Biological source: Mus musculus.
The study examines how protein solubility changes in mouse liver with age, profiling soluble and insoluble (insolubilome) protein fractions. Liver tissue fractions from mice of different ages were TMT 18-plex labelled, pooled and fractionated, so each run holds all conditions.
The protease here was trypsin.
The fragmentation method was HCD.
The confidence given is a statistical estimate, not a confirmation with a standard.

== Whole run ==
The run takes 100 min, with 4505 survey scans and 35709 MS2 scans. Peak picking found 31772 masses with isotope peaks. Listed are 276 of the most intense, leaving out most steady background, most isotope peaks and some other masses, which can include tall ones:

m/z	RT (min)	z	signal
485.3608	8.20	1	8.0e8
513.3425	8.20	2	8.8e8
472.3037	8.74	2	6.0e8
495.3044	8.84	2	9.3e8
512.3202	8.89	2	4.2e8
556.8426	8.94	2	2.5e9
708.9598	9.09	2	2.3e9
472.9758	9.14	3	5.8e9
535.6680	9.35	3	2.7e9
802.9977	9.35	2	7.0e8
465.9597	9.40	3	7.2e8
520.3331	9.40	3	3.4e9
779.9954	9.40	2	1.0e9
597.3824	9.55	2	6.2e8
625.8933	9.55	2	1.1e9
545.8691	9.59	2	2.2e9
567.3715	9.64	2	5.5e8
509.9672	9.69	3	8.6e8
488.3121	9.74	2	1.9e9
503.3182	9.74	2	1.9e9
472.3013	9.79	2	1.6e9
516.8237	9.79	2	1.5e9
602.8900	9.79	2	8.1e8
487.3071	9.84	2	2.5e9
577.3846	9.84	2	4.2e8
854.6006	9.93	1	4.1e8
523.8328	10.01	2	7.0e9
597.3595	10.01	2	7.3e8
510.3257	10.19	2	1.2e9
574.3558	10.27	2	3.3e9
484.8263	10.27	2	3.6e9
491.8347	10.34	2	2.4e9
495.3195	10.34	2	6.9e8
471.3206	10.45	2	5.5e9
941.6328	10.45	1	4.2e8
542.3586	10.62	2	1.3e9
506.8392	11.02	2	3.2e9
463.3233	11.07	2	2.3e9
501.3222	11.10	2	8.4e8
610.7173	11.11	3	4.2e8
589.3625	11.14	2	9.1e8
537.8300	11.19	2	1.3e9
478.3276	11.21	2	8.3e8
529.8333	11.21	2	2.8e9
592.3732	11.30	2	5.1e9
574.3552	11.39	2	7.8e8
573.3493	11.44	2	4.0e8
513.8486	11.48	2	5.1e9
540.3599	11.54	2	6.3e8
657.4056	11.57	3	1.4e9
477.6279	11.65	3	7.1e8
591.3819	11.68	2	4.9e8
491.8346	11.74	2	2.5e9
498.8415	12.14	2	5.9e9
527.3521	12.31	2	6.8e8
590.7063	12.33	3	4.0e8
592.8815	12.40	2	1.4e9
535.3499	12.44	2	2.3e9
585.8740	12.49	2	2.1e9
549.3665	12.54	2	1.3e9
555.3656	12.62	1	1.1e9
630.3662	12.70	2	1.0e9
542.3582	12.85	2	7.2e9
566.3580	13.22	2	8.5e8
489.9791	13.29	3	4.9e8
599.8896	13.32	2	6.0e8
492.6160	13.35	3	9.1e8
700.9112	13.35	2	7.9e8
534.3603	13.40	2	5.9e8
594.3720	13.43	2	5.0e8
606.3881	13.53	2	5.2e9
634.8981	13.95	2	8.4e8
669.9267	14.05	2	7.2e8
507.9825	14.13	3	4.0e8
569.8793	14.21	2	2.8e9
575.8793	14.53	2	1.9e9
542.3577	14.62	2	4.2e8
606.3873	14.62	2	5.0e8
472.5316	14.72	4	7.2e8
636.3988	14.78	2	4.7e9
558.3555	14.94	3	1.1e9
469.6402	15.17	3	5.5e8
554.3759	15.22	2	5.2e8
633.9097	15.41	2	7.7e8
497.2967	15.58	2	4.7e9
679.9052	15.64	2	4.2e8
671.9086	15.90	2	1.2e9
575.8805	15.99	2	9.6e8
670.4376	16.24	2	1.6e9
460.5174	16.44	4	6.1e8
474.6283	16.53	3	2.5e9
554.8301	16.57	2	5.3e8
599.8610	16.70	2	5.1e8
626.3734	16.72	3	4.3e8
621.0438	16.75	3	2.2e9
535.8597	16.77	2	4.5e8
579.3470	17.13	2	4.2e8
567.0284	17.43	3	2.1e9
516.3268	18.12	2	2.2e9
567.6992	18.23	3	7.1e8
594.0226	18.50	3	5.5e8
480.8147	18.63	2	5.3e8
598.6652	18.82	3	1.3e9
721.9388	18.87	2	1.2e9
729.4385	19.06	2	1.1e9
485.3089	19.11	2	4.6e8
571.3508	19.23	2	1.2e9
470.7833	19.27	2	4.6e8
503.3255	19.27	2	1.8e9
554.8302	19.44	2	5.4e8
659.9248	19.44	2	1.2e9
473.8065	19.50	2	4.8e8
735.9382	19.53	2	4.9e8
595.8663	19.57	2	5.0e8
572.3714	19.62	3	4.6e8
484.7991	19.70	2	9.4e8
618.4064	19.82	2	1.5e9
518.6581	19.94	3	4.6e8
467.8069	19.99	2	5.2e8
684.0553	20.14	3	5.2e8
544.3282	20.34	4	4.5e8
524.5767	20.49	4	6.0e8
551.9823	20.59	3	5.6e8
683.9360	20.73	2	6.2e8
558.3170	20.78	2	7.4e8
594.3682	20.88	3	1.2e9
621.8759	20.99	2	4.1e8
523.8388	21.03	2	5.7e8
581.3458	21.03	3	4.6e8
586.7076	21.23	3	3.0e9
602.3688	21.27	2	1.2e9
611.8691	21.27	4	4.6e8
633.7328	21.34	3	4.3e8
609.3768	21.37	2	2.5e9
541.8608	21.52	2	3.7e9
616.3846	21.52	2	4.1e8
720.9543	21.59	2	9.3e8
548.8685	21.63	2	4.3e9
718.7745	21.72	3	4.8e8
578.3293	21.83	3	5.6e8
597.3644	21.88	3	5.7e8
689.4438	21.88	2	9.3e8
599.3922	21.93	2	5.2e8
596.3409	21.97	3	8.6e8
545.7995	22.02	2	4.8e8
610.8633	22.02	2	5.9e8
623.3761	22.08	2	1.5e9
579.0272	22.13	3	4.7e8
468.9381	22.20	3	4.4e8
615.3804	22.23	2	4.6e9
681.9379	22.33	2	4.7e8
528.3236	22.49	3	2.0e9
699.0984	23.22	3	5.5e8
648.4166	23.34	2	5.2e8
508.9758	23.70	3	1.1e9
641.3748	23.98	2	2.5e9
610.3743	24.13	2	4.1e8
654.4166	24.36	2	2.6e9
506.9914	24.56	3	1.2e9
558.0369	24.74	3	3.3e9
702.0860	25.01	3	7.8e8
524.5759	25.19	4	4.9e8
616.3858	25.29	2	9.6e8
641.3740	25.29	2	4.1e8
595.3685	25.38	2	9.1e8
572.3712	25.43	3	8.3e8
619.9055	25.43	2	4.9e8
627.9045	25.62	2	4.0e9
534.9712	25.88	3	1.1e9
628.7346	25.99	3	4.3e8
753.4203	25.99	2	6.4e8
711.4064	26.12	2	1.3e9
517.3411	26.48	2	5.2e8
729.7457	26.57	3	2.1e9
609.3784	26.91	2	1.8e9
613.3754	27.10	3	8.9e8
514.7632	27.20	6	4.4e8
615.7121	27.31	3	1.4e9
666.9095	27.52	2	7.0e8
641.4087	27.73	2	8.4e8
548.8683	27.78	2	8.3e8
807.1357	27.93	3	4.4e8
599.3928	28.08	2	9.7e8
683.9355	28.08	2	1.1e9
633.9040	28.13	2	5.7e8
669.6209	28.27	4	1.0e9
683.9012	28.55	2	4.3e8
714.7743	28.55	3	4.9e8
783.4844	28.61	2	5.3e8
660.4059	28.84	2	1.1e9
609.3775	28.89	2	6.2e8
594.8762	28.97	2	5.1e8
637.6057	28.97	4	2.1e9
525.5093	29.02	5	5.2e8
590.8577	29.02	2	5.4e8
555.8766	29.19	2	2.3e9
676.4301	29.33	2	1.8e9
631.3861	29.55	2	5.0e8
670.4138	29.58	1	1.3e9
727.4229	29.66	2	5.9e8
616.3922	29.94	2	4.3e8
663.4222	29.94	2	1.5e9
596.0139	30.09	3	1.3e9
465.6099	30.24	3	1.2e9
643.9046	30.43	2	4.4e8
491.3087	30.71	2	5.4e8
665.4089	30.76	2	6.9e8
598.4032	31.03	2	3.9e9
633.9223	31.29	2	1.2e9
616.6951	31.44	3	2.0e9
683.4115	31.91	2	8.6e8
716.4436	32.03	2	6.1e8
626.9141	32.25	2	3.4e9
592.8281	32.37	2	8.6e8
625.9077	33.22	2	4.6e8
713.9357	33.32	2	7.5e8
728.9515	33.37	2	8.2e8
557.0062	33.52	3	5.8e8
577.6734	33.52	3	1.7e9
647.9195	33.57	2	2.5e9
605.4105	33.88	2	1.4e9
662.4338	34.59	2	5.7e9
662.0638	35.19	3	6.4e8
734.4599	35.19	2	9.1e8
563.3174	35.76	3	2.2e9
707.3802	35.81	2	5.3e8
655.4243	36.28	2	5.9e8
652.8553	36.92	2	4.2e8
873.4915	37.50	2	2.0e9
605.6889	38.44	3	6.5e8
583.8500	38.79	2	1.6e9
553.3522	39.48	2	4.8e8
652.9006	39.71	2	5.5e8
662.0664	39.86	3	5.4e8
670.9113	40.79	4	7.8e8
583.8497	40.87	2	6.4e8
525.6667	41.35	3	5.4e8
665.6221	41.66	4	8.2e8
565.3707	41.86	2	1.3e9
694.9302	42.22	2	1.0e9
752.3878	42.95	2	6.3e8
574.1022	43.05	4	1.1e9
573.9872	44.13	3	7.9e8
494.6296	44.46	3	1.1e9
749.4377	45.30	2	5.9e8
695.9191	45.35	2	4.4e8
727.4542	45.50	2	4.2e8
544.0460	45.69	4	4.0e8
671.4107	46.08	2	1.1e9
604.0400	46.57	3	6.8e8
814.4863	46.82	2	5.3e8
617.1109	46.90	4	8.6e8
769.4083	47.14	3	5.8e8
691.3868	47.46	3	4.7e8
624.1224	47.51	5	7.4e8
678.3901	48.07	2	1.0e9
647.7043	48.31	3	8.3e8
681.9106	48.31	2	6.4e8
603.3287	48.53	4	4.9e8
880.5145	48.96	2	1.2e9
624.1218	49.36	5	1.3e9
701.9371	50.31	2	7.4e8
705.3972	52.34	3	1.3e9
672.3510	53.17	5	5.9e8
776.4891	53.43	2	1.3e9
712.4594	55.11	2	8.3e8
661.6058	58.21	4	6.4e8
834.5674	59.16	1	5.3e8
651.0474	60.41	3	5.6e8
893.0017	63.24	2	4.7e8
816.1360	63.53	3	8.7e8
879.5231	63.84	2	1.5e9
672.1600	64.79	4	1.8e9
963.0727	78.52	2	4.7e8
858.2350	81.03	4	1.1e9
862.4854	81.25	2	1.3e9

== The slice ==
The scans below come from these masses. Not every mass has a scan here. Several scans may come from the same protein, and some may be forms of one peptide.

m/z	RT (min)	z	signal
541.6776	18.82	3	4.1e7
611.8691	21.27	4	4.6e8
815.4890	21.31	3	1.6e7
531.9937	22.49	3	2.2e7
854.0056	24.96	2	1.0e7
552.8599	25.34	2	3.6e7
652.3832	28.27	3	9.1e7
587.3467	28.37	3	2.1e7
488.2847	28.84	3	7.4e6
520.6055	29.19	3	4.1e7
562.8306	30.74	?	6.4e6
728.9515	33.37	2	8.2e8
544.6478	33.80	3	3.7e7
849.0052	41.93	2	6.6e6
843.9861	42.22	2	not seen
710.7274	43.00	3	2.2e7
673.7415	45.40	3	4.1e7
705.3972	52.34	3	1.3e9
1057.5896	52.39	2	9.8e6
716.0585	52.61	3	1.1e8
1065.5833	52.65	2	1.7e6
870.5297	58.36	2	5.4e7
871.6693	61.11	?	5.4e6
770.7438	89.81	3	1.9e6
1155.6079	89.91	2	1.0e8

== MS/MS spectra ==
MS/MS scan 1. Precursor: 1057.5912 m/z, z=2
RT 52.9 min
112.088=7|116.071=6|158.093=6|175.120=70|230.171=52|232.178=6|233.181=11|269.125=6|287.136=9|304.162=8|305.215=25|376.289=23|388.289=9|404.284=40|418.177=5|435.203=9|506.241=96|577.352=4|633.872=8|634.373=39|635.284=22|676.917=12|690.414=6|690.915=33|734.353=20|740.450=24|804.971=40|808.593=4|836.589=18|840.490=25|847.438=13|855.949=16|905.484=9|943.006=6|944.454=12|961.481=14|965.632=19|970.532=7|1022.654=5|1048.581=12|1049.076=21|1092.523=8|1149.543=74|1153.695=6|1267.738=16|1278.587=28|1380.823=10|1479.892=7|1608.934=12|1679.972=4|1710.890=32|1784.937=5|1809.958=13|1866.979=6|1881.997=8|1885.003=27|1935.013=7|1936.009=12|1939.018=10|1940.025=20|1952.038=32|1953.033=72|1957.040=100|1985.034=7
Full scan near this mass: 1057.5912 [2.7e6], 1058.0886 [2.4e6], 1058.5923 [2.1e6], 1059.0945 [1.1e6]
Labelled peaks:
175.120 y1 +R
304.162 y2 +E
435.203 y3 +M
506.241 y4 +A
635.284 y5 +E
734.353 y6 +V
847.438 y7 +I
961.481 y8 +N
1092.523 y9 +M
1149.543 y10 +G
1278.587 y11 +E
1710.890 y12 +K[+304.2071]
855.949 y12(2+)
404.284 b1 +[+304.2071]-V
836.589 b2 +K[+304.2071]
965.632 b3 +E
1022.654 b4 +G
1153.695 b5 +M
1267.738 b6 +N
634.373 b6(2+)
1380.823 b7 +I
690.915 b7(2+)
1479.892 b8 +V
740.450 b8(2+)
1608.934 b9 +E
804.971 b9(2+)
1679.972 b10 +A
840.490 b10(2+)
970.532 b12(2+) +ME
158.093 y1-17
287.136 y2-17
418.177 y3-17
944.454 y8-17
376.289 a1
808.593 a2
1048.581 p-18(2+)
1049.076 p-17(2+)
112.088 imm R-17
305.215 tag ion
Potential peptides:
  [+304.2071]-VK[+304.2071]EGMNIVEAMER	99%

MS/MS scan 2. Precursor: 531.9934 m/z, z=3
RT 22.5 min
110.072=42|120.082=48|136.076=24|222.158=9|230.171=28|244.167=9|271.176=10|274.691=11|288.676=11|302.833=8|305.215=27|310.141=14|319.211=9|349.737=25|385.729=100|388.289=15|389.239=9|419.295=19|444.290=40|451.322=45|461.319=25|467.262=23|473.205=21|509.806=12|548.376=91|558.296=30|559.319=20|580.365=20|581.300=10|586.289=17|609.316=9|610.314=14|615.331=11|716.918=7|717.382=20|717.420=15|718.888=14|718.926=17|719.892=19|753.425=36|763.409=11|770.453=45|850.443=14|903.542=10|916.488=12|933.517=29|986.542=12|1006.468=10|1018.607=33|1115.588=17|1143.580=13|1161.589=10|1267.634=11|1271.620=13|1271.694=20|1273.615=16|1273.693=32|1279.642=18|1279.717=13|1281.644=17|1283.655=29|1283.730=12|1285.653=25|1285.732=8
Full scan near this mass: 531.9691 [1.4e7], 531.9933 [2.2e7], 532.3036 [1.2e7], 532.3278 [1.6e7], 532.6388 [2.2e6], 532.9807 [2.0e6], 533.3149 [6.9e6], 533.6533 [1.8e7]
Labelled peaks:
451.322 y1 +K[+304.2071]
548.376 y2 +P
274.691 y2(2+)
461.319 b1 +[+304.2071]-R
770.453 b4 +PPD
385.729 b4(2+)
933.517 b5 +Y
467.262 b5(2+)
509.806 y6-18(2+)
271.176 b2-17(2+)
319.211 b3-18(2+)
753.425 b4-17
916.488 b5-17
310.141 internal PPD
473.205 internal PPDY
586.289 internal PPDYI
136.076 imm Y
305.215 tag ion
Potential peptides:
  [+304.2071]-RPPDYIPK[+304.2071]	99%

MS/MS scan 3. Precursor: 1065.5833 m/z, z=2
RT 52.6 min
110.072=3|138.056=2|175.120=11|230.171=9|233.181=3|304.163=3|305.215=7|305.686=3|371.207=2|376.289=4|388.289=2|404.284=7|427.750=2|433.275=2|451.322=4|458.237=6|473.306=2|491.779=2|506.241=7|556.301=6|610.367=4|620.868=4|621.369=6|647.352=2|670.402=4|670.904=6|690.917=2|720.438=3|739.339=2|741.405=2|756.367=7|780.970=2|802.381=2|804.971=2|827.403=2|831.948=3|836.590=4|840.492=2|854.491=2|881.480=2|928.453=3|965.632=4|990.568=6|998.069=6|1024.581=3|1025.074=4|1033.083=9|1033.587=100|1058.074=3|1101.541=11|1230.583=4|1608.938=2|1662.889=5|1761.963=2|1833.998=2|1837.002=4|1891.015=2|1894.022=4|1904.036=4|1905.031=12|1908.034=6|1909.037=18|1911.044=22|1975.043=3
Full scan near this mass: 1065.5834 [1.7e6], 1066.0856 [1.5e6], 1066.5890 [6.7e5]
Relative to scan 1, the neutral mass is about 15.98 Da heavier. Recurring here: scan 1's b2, b3, b7(2+), b9, b9(2+), b10(2+), y1 and y2.
Labelled peaks:
175.120 y1 +R
304.163 y2 +E
404.284 b1 +[+304.2071]-V
836.590 b2 +K[+304.2071]
965.632 b3 +E
690.917 b7(2+)
1608.938 b9 +VE
804.971 b9(2+)
840.492 b10(2+) +A
458.237 y4-64
1101.541 y10-64
1230.583 y11-64
1662.889 y12-64
376.289 a1
1033.587 p-64(2+)
305.215 tag ion
Potential peptides:
  [+304.2071]-VK[+304.2071]EGMNIVEAM[+15.9949]ER	90%

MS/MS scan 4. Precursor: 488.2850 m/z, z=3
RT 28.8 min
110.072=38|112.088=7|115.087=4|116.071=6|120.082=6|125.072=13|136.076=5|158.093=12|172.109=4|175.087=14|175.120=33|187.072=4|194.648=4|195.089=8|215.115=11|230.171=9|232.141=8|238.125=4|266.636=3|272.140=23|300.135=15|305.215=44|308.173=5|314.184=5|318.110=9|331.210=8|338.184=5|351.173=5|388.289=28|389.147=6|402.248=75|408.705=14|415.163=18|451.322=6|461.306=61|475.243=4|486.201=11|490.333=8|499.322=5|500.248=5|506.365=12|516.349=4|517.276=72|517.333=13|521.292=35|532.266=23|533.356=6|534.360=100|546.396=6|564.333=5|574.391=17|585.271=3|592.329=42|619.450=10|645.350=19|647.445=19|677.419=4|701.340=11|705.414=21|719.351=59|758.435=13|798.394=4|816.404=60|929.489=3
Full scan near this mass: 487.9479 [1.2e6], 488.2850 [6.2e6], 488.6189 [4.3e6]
Labelled peaks:
175.120 y1 +R
338.184 y2 +Y
475.243 y3 +H
238.125 y3(2+)
532.266 y4 +G
266.636 y4(2+)
645.350 y5 +L
758.435 y6 +L
521.292 b2 +[+304.2071]-TD
592.329 b3 +A
705.414 b4 +I
158.093 y1-17
564.333 a3
677.419 a4
308.173 internal LGH
110.072 imm H
112.088 imm R-17
136.076 imm Y
305.215 tag ion
Potential peptides:
  [+304.2071]-TDAILLGHYR	99%

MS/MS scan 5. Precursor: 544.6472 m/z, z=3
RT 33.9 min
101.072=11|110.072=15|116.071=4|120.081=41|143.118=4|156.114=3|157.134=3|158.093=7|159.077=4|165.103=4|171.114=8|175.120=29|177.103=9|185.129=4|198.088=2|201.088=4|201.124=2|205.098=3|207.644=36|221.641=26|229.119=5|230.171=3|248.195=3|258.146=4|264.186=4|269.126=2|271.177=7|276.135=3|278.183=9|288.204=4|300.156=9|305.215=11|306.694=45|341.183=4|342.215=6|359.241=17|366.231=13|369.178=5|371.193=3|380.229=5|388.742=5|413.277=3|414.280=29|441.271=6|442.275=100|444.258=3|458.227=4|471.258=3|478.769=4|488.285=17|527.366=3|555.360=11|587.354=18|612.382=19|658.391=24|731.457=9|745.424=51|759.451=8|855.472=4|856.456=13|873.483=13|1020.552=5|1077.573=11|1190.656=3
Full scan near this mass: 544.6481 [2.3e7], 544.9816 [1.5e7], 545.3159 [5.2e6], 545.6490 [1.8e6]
Labelled peaks:
175.120 y1 +R
288.204 y2 +L
359.241 y3 +A
488.285 y4 +E
587.354 y5 +V
658.391 y6 +A
745.424 y7 +S
873.483 y8 +Q
1020.552 y9 +F
1077.573 y10 +G
1190.656 y11 +L
442.275 b1 +[+304.2071]-H
221.641 b1(2+)
555.360 b2 +L
278.183 b2(2+)
612.382 b3 +G
306.694 b3(2+)
759.451 b4 +F
380.229 b4(2+)
444.258 b5(2+) +Q
158.093 y1-17
271.177 y2-17
342.215 y3-17
471.258 y4-17
855.472 y8-18
856.456 y8-17
478.769 b6-18(2+)
414.280 a1
527.366 a2
731.457 a4
143.118 internal LG-28
157.134 internal AL-28
159.077 internal SA
171.114 internal LG
177.103 internal GF-28
185.129 internal AL
201.088 internal EA
201.124 internal VE-28
205.098 internal GF
229.119 internal VE
258.146 internal SAV
276.135 internal FQ
300.156 internal AVE
371.193 internal AVEA
101.072 imm Q
110.072 imm H
120.081 imm F
305.215 tag ion
Potential peptides:
  [+304.2071]-HLGFQSAVEALR	99%

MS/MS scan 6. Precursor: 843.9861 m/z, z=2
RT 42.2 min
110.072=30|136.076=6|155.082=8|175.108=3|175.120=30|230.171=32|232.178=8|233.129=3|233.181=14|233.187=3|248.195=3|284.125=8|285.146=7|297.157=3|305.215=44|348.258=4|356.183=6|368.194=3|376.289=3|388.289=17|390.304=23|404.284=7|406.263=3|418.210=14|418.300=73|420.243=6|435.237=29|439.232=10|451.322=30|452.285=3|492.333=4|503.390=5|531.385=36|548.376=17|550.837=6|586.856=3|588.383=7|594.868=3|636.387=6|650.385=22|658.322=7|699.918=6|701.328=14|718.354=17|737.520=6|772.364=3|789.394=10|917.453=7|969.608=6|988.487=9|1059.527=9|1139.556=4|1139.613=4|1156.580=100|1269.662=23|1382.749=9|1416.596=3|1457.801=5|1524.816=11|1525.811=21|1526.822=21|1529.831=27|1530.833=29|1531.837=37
Labelled peaks:
175.120 y1 +R
435.237 y3 +PY
718.354 y6 +PGE
789.394 y7 +A
917.453 y9 +GA
988.487 y10 +A
1059.527 y11 +A
1156.580 y12 +P
1269.662 y13 +L
418.300 b1 +[+304.2071]-L
531.385 b2 +L
969.608 b8
418.210 y3-17
701.328 y6-17
772.364 y7-17
1139.556 y12-17
390.304 a1
503.390 a2
155.082 internal PG
284.125 internal PGE
297.157 internal PAAG
368.194 internal PAAGA
439.232 internal PAAGAA
136.076 imm Y
305.215 tag ion
Potential peptides:
  [+304.2071]-LLPAAGAAPGEPYR	99%

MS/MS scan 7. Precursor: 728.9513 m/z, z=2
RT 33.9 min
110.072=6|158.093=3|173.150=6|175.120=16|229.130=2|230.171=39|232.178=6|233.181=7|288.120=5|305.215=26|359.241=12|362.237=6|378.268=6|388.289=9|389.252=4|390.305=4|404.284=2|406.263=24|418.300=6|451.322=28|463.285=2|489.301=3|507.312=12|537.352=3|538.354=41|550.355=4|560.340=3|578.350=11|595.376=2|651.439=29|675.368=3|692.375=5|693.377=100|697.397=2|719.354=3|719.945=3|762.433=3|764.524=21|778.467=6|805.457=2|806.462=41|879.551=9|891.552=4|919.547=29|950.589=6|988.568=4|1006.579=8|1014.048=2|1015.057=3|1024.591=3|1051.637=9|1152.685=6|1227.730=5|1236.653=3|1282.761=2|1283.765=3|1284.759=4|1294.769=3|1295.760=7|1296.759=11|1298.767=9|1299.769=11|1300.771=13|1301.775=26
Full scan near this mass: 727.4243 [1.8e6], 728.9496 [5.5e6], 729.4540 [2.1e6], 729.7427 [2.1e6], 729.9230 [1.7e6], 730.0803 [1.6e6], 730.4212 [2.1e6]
Labelled peaks:
451.322 y1 +K[+304.2071]
538.354 y2 +S
651.439 y3 +L
764.524 y4 +I
879.551 y5 +D
950.589 y6 +A
1051.637 y7 +T
406.263 b1 +[+304.2071]-T
507.312 b2 +T
578.350 b3 +A
693.377 b4 +D
806.462 b5 +I
919.547 b6 +L
1006.579 b7 +S
489.301 b2-18
560.340 b3-18
675.368 b4-18
988.568 b7-18
378.268 a1
550.355 a3
778.467 a5
891.552 a6
719.945 p-18(2+)
288.120 internal TAD
305.215 tag ion
Potential peptides:
  [+304.2071]-TTADILSK[+304.2071]	99%

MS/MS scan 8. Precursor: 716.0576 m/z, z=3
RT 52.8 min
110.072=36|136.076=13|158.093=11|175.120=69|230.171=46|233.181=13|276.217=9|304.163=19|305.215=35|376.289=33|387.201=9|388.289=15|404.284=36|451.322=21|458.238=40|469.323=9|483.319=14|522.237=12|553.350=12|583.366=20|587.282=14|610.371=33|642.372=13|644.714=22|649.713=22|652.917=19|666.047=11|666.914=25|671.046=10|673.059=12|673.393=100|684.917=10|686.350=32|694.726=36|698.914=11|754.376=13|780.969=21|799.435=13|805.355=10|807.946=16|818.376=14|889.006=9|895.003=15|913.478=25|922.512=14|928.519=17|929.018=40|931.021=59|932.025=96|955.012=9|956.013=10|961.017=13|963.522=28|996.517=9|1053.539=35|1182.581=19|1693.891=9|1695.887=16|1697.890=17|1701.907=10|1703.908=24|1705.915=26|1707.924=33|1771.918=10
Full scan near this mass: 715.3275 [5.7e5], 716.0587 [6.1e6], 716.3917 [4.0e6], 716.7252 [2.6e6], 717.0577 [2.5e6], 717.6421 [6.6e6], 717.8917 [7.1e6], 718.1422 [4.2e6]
Against scan 3, the neutral mass is about 16.00 Da heavier. Recurring here: scan 3's b1, y1 and y2. Moved by the same mass, divided by the ion's charge: that scan's b7(2+) to 698.914.
Labelled peaks:
175.120 y1 +R
304.163 y2 +E
522.237 y4 +AM[+15.9949]
404.284 b1 +[+304.2071]-V
483.319 b3(2+) +K[+304.2071]E
642.372 b6(2+) +GM[+15.9949]N
698.914 b7(2+) +I
158.093 y1-17
387.201 y3-64
458.238 y4-64
587.282 y5-64
686.350 y6-64
799.435 y7-64
913.478 y8-64
376.289 a1
694.726 p-64(3+)
305.215 tag ion
Potential peptides:
  [+304.2071]-VK[+304.2071]EGM[+15.9949]NIVEAM[+15.9949]ER	99%

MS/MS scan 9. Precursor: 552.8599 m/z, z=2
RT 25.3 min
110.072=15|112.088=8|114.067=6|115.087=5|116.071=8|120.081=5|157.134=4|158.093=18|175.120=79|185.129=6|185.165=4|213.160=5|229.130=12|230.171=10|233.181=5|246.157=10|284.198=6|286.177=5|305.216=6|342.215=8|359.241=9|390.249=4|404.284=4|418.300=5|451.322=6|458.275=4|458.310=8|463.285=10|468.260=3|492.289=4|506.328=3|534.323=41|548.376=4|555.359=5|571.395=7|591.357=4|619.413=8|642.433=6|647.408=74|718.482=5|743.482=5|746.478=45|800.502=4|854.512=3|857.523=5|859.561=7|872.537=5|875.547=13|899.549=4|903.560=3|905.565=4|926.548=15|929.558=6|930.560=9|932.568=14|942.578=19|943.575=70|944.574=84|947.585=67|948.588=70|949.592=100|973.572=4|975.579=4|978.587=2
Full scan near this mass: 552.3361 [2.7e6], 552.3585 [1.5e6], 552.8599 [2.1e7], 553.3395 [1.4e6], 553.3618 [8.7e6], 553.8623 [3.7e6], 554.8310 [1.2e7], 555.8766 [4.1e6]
Labelled peaks:
175.120 y1 +R
246.157 y2 +A
359.241 y3 +L
458.310 y4 +V
571.395 y5 +L
642.433 y6 +A
743.482 y7 +T
463.285 b2 +[+304.2071]-GT
534.323 b3 +A
647.408 b4 +L
746.478 b5 +V
859.561 b6 +L
158.093 y1-17
229.130 y2-17
342.215 y3-17
506.328 a3
619.413 a4
718.482 a5
284.198 internal ALV
286.177 internal TAL
112.088 imm R-17
305.216 tag ion
Potential peptides:
  [+304.2071]-GTALVLAR	99%

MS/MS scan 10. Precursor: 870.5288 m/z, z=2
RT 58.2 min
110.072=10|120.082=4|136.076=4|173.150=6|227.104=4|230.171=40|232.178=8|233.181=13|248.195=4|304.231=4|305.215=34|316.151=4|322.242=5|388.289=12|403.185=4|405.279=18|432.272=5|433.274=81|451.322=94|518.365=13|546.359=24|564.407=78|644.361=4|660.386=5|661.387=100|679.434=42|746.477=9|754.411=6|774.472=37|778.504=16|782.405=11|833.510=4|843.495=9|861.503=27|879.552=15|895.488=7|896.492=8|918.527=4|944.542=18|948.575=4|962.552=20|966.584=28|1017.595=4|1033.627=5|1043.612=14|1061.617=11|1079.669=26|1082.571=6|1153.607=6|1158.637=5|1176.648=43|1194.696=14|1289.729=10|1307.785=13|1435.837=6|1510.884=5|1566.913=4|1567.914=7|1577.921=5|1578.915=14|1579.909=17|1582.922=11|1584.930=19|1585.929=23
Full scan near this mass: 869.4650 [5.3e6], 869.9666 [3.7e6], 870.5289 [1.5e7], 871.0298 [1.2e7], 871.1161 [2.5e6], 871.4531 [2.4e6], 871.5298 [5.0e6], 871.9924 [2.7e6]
Labelled peaks:
451.322 y1 +K[+304.2071]
564.407 y2 +L
679.434 y3 +D
778.504 y4 +V
879.552 y5 +T
966.584 y6 +S
1079.669 y7 +L
1194.696 y8 +D
1307.785 y9 +I
433.274 b1 +[+304.2071]-Q
546.359 b2 +I
661.387 b3 +D
774.472 b4 +L
861.503 b5 +S
962.552 b6 +T
1061.617 b7 +V
1176.648 b8 +D
1289.729 b9 +L
948.575 y6-18
644.361 b3-17
843.495 b5-18
944.542 b6-18
1043.612 b7-18
1158.637 b8-18
405.279 a1
518.365 a2
746.477 a4
833.510 a5
1033.627 a7
316.151 internal DLS
403.185 internal STVD
305.215 tag ion
Potential peptides:
  [+304.2071]-QIDLSTVDLK[+304.2071]	99%

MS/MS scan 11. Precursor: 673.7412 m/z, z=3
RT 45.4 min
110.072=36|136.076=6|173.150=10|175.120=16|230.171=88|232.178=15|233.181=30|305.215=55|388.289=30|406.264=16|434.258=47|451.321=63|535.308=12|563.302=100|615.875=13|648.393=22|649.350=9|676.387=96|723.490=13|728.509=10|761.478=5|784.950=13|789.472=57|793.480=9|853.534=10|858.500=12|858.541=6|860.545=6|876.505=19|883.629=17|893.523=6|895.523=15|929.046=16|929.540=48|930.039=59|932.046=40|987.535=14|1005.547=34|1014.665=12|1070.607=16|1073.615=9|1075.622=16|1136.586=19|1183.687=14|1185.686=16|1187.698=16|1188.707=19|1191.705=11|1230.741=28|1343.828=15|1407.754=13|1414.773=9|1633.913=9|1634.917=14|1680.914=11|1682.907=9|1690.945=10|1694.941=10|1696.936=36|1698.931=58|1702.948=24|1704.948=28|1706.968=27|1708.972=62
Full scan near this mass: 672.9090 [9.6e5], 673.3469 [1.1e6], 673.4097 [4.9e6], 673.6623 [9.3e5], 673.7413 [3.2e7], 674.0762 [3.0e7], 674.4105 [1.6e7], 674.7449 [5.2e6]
Labelled peaks:
451.321 y1 +K[+304.2071]
883.629 y2 +K[+304.2071]
1014.665 y3 +M
1230.741 y5 +SE
615.875 y5(2+)
1343.828 y6 +L
793.480 y8(2+) +EI
434.258 b1 +[+304.2071]-E
563.302 b2 +E
676.387 b3 +I
789.472 b4 +L
876.505 b5 +S
1005.547 b6 +E
1136.586 b7 +M
784.950 b8(2+) +K[+304.2071]
858.500 b5-18
987.535 b6-18
406.264 a1
535.308 a2
648.393 a3
761.478 a4
305.215 tag ion
Potential peptides:
  [+304.2071]-EEILSEMK[+304.2071]K[+304.2071]	99%

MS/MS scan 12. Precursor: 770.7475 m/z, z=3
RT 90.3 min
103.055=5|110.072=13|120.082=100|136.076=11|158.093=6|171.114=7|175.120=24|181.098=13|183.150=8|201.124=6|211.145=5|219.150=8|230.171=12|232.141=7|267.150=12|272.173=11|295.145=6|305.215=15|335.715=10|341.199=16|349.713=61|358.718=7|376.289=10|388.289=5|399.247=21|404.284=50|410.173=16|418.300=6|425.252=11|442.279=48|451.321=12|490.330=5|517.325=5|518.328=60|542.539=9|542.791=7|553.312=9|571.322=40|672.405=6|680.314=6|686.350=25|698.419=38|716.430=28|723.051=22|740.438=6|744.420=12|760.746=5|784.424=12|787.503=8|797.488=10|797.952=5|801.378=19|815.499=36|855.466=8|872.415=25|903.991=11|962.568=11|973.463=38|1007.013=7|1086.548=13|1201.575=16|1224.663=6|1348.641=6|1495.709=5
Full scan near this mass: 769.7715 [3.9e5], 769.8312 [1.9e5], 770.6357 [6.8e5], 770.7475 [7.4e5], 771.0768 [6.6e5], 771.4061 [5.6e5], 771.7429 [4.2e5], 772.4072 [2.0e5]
Labelled peaks:
175.120 y1 +R
232.141 y2 +G
442.279 y4 +PL
571.322 y5 +E
686.350 y6 +D
801.378 y7 +D
872.415 y8 +A
973.463 y9 +T
1086.548 y10 +I
1201.575 y11 +D
1348.641 y12 +F
1495.709 y13 +F
404.284 b1 +[+304.2071]-V
518.328 b2 +N
716.430 b4 +PT
815.499 b5 +V
962.568 b6 +F
1224.663 b8 +FD
158.093 y1-17
425.252 y4-17
553.312 y5-18
698.419 b4-18
797.488 b5-18
376.289 a1
490.330 a2
787.503 a5
171.114 internal LG
183.150 internal PL-28
201.124 internal TV
211.145 internal PL
267.150 internal FF-28
295.145 internal FF
410.173 internal FFD
120.082 imm F
305.215 tag ion
Potential peptides:
  [+304.2071]-VNPTVFFDITADDEPLGR	90%

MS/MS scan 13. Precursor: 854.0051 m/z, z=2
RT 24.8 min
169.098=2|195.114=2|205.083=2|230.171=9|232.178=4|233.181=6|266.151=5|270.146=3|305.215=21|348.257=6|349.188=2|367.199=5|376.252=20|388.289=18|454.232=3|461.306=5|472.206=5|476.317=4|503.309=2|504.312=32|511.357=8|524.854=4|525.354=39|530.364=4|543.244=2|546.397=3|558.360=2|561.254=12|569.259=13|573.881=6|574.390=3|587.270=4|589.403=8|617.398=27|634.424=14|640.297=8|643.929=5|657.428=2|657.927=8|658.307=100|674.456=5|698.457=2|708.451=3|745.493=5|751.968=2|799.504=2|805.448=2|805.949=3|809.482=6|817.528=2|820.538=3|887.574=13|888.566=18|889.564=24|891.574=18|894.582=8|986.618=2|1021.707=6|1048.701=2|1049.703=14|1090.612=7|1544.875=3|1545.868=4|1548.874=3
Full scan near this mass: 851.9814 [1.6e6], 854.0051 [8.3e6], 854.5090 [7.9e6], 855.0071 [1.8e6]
Labelled peaks:
205.083 y2 +DA
561.254 y6
658.307 y7 +P
1090.612 y8 +K[+304.2071]
376.252 b1 +[+304.2071]-A
504.312 b2 +Q
617.398 b3 +L
1049.703 b4 +K[+304.2071]
573.881 b5(2+) +P
657.927 b7(2+) +PA
708.451 b8(2+) +T
751.968 b9(2+) +S
809.482 b10(2+) +D
543.244 y6-18
640.297 y7-18
348.257 a1
476.317 a2
589.403 a3
1021.707 a4
169.098 internal PA
195.114 internal PP
266.151 internal PPA
270.146 internal PAT
367.199 internal PPAT
454.232 internal PPATS
472.206 internal PATSD
530.364 internal K[+304.2071]P
546.397 internal LK[+304.2071]
569.259 internal PPATSD
674.456 internal QLK[+304.2071]
698.457 internal K[+304.2071]PPA
305.215 tag ion
Potential peptides:
  [+304.2071]-AQLK[+304.2071]PPATSDA	99%

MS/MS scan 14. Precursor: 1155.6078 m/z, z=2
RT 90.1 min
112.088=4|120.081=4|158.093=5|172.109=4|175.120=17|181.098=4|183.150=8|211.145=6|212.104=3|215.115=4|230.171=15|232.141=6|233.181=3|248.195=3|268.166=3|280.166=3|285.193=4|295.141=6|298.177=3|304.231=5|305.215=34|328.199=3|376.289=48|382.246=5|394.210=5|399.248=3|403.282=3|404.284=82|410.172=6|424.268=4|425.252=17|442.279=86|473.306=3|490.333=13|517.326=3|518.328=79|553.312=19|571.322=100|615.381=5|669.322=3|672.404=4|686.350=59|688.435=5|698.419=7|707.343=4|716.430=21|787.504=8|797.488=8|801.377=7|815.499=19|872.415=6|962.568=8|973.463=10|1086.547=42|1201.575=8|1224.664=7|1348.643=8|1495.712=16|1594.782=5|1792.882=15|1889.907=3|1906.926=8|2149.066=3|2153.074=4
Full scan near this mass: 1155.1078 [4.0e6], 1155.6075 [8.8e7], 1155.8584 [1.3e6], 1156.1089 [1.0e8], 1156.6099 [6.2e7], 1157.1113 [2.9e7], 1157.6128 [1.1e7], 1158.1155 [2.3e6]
Same neutral mass as scan 12, in a different charge state and at about the same time. Recurring here: that scan's y6, y7, y8, y9, y10, y11, y12 and y13.
Labelled peaks:
175.120 y1 +R
232.141 y2 +G
442.279 y4 +PL
571.322 y5 +E
686.350 y6 +D
801.377 y7 +D
872.415 y8 +A
973.463 y9 +T
1086.547 y10 +I
1201.575 y11 +D
1348.643 y12 +F
1495.712 y13 +F
1594.782 y14 +V
1792.882 y16 +PT
1906.926 y17 +N
404.284 b1 +[+304.2071]-V
518.328 b2 +N
615.381 b3 +P
716.430 b4 +T
815.499 b5 +V
962.568 b6 +F
1224.664 b8 +FD
158.093 y1-17
215.115 y2-17
328.199 y3-17
424.268 y4-18
425.252 y4-17
553.312 y5-18
669.322 y6-17
1889.907 y17-17
698.419 b4-18
797.488 b5-18
376.289 a1
490.333 a2
688.435 a4
787.504 a5
183.150 internal PL-28
211.145 internal PL
212.104 internal NP
268.166 internal PLG
280.166 internal PTV-18
298.177 internal PTV
410.172 internal FFD
707.343 internal PTVFFD
112.088 imm R-17
120.081 imm F
305.215 tag ion
Potential peptides:
  [+304.2071]-VNPTVFFDITADDEPLGR	99%

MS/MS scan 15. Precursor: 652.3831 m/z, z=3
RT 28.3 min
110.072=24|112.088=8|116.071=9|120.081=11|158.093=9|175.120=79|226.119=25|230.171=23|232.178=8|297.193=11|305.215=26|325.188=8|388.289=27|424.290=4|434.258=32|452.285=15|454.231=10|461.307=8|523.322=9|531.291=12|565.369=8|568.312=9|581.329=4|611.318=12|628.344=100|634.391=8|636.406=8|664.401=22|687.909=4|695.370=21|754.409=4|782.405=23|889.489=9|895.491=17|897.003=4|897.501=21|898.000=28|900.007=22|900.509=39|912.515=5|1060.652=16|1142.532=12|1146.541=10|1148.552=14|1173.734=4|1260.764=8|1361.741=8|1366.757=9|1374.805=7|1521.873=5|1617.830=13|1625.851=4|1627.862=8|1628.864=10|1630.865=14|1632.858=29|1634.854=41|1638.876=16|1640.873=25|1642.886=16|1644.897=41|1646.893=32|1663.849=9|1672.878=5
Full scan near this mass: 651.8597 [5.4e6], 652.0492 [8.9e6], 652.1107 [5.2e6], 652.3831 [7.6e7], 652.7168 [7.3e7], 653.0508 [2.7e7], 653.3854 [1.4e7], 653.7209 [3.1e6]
Labelled peaks:
175.120 y1 +R
531.291 y5
628.344 y6 +P
1060.652 y7 +K[+304.2071]
1173.734 y8 +I
1260.764 y9 +S
1374.805 y10 +N
687.909 y10(2+)
1521.873 y11 +F
434.258 b1 +[+304.2071]-E
581.329 b2 +F
695.370 b3 +N
782.405 b4 +S
895.491 b5 +I
664.401 b6(2+) +K[+304.2071]
158.093 y1-17
611.318 y6-17
754.409 a4
226.119 internal PGA
325.188 internal PGAV
454.231 internal PGAVE
112.088 imm R-17
120.081 imm F
305.215 tag ion
Potential peptides:
  [+304.2071]-EFNSIK[+304.2071]PGAVER	99%

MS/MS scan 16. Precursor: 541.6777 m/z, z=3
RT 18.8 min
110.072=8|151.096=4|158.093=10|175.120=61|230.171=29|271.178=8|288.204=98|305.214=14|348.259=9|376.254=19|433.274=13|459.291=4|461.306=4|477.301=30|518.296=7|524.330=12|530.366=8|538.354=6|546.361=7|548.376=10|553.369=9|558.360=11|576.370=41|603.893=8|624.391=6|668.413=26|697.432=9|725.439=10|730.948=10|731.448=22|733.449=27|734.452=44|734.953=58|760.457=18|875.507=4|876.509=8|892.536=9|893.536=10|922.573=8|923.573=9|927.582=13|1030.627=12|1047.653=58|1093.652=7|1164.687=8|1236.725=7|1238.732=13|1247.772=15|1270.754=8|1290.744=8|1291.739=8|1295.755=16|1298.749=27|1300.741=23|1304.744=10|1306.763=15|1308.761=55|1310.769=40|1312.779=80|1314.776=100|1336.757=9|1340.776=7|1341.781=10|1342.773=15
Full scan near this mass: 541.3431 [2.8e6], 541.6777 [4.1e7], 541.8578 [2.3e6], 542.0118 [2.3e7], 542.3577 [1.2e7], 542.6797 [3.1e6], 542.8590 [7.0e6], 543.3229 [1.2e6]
Labelled peaks:
175.120 y1 +R
288.204 y2 +I
518.296 y4 +TE
1047.653 y6 +PK[+304.2071]
524.330 y6(2+)
1247.772 y8 +TV
624.391 y8(2+)
376.254 b1 +[+304.2071]-A
477.301 b2 +T
576.370 b3 +V
553.369 b5(2+) +PK[+304.2071]
603.893 b6(2+) +T
668.413 b7(2+) +E
158.093 y1-17
271.178 y2-17
1030.627 y6-17
459.291 b2-18
558.360 b3-18
348.259 a1
548.376 a3
760.457 internal PK[+304.2071]TE
305.214 tag ion
Potential peptides:
  [+304.2071]-ATVPK[+304.2071]TEIR	99%

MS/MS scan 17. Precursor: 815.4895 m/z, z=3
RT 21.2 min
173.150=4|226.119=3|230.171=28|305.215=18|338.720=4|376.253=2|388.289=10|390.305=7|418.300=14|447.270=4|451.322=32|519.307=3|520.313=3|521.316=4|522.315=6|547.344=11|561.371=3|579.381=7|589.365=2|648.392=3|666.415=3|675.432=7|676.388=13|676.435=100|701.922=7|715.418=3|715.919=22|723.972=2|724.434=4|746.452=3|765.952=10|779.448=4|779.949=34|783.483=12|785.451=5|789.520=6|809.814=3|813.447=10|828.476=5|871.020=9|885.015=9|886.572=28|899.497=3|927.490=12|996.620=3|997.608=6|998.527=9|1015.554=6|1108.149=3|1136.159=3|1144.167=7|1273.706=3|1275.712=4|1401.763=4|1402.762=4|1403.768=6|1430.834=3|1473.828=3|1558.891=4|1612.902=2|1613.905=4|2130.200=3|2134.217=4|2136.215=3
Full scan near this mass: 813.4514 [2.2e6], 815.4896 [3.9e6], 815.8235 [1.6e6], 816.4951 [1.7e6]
Labelled peaks:
451.322 y1 +K[+304.2071]
579.381 y2 +Q
676.435 y3 +P
338.720 y3(2+)
789.520 y4 +L
886.572 y5 +P
723.972 y7(2+) +K[+304.2071]Q
418.300 b1 +[+304.2071]-I
547.344 b2 +E
676.388 b3 +E
813.447 b4 +H
927.490 b5 +N
998.527 b6 +A
1430.834 b7 +K[+304.2071]
715.919 b7(2+)
1558.891 b8 +Q
779.949 b8(2+)
828.476 b9(2+) +P
885.015 b10(2+) +L
561.371 y2-18
997.608 y6-17
390.305 a1
648.392 a3
785.451 a4
899.497 a5
809.814 p-17(3+)
226.119 internal QP
746.452 internal NAK[+304.2071]Q
305.215 tag ion
Potential peptides:
  [+304.2071]-IEEHNAK[+304.2071]QPLPQK[+304.2071]	99%

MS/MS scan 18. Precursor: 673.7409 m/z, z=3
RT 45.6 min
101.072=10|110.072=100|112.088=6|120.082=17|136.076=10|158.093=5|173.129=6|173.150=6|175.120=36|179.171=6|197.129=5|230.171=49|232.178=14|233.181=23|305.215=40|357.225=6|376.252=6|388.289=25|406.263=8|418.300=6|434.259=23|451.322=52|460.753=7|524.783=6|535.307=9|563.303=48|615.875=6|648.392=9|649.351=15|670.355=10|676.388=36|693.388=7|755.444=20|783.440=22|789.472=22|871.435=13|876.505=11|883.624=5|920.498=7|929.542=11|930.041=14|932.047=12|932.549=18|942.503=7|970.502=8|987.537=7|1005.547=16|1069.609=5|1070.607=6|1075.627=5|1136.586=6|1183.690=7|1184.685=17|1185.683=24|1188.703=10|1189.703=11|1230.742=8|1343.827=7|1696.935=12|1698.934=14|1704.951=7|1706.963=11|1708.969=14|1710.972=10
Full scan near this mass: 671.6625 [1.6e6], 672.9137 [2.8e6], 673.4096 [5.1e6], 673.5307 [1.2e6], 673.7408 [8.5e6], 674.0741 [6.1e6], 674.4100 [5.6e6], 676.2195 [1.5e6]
Same precursor as scan 11 and at about the same time. Recurring here: scan 11's b5, b6, b7, y1, y2, y5, y5(2+) and y6.
Labelled peaks:
451.322 y1 +K[+304.2071]
883.624 y2 +K[+304.2071]
1230.742 y5 +SEM
615.875 y5(2+)
1343.827 y6 +L
434.259 b1 +[+304.2071]-E
563.303 b2 +E
676.388 b3 +I
789.472 b4 +L
876.505 b5 +S
1005.547 b6 +E
1136.586 b7 +M
987.537 b6-18
406.263 a1
535.307 a2
648.392 a3
305.215 tag ion
Potential peptides:
  [+304.2071]-EEILSEMK[+304.2071]K[+304.2071]	99%

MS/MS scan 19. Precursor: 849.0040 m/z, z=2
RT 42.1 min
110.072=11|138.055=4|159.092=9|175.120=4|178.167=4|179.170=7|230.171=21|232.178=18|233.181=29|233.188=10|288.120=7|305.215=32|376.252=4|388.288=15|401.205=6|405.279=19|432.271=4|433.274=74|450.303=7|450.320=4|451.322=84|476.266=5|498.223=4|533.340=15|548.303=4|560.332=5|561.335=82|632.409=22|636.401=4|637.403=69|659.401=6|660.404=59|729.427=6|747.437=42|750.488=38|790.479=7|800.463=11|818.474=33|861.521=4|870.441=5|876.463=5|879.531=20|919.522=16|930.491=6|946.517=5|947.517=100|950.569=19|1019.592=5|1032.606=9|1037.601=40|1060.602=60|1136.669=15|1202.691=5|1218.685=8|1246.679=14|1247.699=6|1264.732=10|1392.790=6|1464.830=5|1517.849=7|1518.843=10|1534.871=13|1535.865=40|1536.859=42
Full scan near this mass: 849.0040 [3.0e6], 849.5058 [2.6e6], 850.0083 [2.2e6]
Labelled peaks:
451.322 y1 +K[+304.2071]
637.403 y2 +W
750.488 y3 +L
879.531 y4 +E
950.569 y5 +A
1037.601 y6 +S
1136.669 y7 +V
1264.732 y8 +Q
433.274 b1 +[+304.2071]-Q
561.335 b2 +Q
660.404 b3 +V
747.437 b4 +S
818.474 b5 +A
947.517 b6 +E
1060.602 b7 +L
1246.679 b8 +W
861.521 y4-18
1019.592 y6-18
1247.699 y8-17
729.427 b4-18
800.463 b5-18
930.491 b6-17
405.279 a1
533.340 a2
632.409 a3
790.479 a5
919.522 a6
1032.606 a7
1218.685 a8
288.120 internal SAE
401.205 internal SAEL
159.092 imm W
305.215 tag ion
Potential peptides:
  [+304.2071]-QQVSAELWK[+304.2071]	99%

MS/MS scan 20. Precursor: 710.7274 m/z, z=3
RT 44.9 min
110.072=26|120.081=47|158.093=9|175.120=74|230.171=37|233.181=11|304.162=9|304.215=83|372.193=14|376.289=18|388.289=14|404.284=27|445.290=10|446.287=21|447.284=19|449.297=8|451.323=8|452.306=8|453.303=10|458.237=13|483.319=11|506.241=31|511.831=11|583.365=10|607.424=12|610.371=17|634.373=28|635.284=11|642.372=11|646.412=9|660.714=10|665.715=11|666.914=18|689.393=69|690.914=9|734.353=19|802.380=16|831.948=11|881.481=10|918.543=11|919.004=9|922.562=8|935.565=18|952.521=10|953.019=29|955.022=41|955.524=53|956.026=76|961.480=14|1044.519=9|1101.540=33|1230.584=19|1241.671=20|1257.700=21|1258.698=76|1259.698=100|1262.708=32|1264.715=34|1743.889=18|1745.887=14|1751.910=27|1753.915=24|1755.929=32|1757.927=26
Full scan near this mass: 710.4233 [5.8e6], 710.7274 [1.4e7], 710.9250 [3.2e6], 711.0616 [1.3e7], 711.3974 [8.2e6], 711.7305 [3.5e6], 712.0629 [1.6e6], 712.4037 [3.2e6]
The same neutral mass as scan 3, in a different charge state, but 8 min earlier. A modification may sit on another residue here, which would move the fragments between the two sites. The peaks in common include scan 3's b1, y1 and y2.
Labelled peaks:
175.120 y1 +R
304.162 y2 +E
506.241 y4 +AM
635.284 y5 +E
734.353 y6 +V
961.480 y8 +NI
404.284 b1 +[+304.2071]-V
483.319 b3(2+) +K[+304.2071]E
511.831 b4(2+) +G
642.372 b6(2+) +M[+15.9949]N
158.093 y1-17
1044.519 y9-64
1101.540 y10-64
1230.584 y11-64
376.289 a1
689.393 p-64(3+)
Potential peptides:
  [+304.2071]-VK[+304.2071]EGM[+15.9949]NIVEAMER	99%

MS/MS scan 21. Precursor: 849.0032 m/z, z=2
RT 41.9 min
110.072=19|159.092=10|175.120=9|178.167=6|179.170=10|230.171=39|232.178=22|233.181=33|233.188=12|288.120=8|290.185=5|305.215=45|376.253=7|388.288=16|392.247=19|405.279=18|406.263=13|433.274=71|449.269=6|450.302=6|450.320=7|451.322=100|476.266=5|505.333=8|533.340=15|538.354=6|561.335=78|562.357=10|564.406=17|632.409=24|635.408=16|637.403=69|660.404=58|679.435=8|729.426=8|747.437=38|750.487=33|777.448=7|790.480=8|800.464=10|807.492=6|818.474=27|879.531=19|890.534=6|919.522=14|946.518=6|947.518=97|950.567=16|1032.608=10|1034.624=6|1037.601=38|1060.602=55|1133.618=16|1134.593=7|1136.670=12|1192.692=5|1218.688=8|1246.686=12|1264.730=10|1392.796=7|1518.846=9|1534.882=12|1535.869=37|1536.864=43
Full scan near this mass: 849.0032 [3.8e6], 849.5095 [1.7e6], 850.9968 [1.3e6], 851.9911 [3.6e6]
The same precursor as scan 19 and at about the same time. The peaks in common include that scan's y1, y2, y3, y4, y5, y6, y7 and y8.
Labelled peaks:
451.322 y1 +K[+304.2071]
637.403 y2 +W
750.487 y3 +L
879.531 y4 +E
950.567 y5 +A
1037.601 y6 +S
1136.670 y7 +V
1264.730 y8 +Q
433.274 b1 +[+304.2071]-Q
561.335 b2 +Q
660.404 b3 +V
747.437 b4 +S
818.474 b5 +A
947.518 b6 +E
1060.602 b7 +L
1246.686 b8 +W
729.426 b4-18
800.464 b5-18
405.279 a1
533.340 a2
632.409 a3
790.480 a5
919.522 a6
1032.608 a7
1218.688 a8
288.120 internal SAE
159.092 imm W
305.215 tag ion
Potential peptides:
  [+304.2071]-QQVSAELWK[+304.2071]	99%

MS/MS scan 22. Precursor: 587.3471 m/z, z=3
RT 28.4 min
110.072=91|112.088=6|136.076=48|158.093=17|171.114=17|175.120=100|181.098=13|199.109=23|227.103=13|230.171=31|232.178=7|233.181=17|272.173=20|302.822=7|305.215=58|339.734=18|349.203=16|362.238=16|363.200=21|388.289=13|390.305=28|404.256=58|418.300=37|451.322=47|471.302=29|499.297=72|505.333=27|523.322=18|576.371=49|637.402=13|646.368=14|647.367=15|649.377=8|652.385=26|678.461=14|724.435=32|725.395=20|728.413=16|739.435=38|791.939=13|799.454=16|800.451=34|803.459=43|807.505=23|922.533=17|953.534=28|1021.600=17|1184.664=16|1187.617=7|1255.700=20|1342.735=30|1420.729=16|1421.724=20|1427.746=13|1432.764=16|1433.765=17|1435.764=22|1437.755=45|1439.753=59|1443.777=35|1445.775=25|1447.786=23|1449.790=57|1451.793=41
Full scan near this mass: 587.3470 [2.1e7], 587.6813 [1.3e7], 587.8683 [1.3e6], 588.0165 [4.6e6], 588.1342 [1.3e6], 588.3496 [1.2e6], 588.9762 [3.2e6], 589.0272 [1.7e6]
Labelled peaks:
175.120 y1 +R
678.461 y3 +AK[+304.2071]
339.734 y3(2+)
807.505 y4 +E
404.256 y4(2+)
922.533 y5 +D
1021.600 y6 +V
1184.664 y7 +Y
1255.700 y8 +A
1342.735 y9 +S
418.300 b1 +[+304.2071]-L
505.333 b2 +S
576.371 b3 +A
739.435 b4 +Y
953.534 b6 +VD
158.093 y1-17
390.305 a1
112.088 imm R-17
136.076 imm Y
305.215 tag ion
Potential peptides:
  [+304.2071]-LSAYVDEAK[+304.2071]R	99%

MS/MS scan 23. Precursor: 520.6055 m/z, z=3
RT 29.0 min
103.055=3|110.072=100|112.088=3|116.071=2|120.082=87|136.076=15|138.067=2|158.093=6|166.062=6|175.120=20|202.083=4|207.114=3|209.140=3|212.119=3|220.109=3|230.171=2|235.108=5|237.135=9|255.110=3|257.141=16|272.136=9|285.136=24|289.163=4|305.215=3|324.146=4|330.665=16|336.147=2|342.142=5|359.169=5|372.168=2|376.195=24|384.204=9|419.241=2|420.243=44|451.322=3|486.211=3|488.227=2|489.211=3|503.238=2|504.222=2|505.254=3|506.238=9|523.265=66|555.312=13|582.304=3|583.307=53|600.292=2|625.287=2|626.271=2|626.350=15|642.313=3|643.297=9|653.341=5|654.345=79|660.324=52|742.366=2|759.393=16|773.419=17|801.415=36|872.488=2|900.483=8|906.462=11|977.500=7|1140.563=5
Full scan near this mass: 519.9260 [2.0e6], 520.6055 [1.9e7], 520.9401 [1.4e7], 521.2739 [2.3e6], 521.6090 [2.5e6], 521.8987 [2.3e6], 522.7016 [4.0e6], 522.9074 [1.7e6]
Labelled peaks:
175.120 y1 +R
289.163 y2 +N
376.195 y3 +S
523.265 y4 +F
660.324 y5 +H
330.665 y5(2+)
759.393 y6 +V
906.462 y7 +F
977.500 y8 +A
1140.563 y9 +Y
420.243 b1 +[+304.2071]-D
583.307 b2 +Y
654.345 b3 +A
801.415 b4 +F
900.483 b5 +V
158.093 y1-17
272.136 y2-17
359.169 y3-17
505.254 y4-18
506.238 y4-17
642.313 y5-18
643.297 y5-17
742.366 y6-17
555.312 a2
626.350 a3
773.419 a4
872.488 a5
202.083 internal SN
207.114 internal YA-28
209.140 internal VH-28
235.108 internal YA
237.135 internal VH
257.141 internal HF-28
285.136 internal HF
372.168 internal HFS
384.204 internal FVH
486.211 internal HFSN
110.072 imm H
112.088 imm R-17
120.082 imm F
136.076 imm Y
305.215 tag ion
Potential peptides:
  [+304.2071]-DYAFVHFSNR	99%

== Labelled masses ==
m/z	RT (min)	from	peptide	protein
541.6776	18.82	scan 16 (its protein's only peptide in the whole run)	[+304.2071]-ATVPK[+304.2071]TEIR	Rps24 (rests on one peptide)
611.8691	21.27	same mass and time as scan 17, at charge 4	[+304.2071]-IEEHNAK[+304.2071]QPLPQK[+304.2071]	Khk
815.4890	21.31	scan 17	[+304.2071]-IEEHNAK[+304.2071]QPLPQK[+304.2071]	Khk
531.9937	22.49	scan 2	[+304.2071]-RPPDYIPK[+304.2071]	Afdn (or a close relative)
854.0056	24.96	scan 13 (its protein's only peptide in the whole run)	[+304.2071]-AQLK[+304.2071]PPATSDA	Itga5 (rests on one peptide)
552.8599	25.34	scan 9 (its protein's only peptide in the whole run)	[+304.2071]-GTALVLAR	Tnpo3 (rests on one peptide)
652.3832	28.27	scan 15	[+304.2071]-EFNSIK[+304.2071]PGAVER	A1cf
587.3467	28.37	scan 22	[+304.2071]-LSAYVDEAK[+304.2071]R	A1cf
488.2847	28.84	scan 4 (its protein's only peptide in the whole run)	[+304.2071]-TDAILLGHYR	Fbxo9 (rests on one peptide)
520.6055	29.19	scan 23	[+304.2071]-DYAFVHFSNR	A1cf
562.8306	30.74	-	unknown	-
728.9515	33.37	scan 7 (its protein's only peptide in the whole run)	[+304.2071]-TTADILSK[+304.2071]	Aadat (rests on one peptide)
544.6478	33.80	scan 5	[+304.2071]-HLGFQSAVEALR	Khk
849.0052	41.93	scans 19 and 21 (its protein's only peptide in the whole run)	[+304.2071]-QQVSAELWK[+304.2071]	Baz1b (rests on one peptide)
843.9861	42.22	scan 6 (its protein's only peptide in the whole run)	[+304.2071]-LLPAAGAAPGEPYR	Nbn (rests on one peptide)
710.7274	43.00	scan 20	[+304.2071]-VK[+304.2071]EGM[+15.9949]NIVEAMER	Ppia
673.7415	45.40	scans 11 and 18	[+304.2071]-EEILSEMK[+304.2071]K[+304.2071]	A1cf
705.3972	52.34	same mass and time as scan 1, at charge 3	[+304.2071]-VK[+304.2071]EGMNIVEAMER	Ppia
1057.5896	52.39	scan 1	[+304.2071]-VK[+304.2071]EGMNIVEAMER	Ppia
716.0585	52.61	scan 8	[+304.2071]-VK[+304.2071]EGM[+15.9949]NIVEAM[+15.9949]ER	Ppia
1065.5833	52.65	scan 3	[+304.2071]-VK[+304.2071]EGMNIVEAM[+15.9949]ER	Ppia
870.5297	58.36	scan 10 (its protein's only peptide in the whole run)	[+304.2071]-QIDLSTVDLK[+304.2071]	Manf (rests on one peptide)
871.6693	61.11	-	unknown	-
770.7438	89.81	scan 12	[+304.2071]-VNPTVFFDITADDEPLGR	Ppia
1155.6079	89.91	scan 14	[+304.2071]-VNPTVFFDITADDEPLGR	Ppia

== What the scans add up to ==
- Scans 1, 3, 8, 12, 14 and 20: 2 peptides of Peptidyl-prolyl cis-trans isomerase A (Ppia, P17742). These scans cover residues 2-19 and 132-144 of its 164 residues.
- Scans 5 and 17: 2 peptides of Ketohexokinase (Khk, E9Q1Q9). These scans cover residues 198-210 and 243-254 of its 343 residues.
- Scans 11, 15, 18, 22 and 23: 4 peptides of APOBEC1 complementation factor (A1cf, Q5YD48). These scans cover residues 150-158, 250-261, 267-276 and 503-512 of its 595 residues.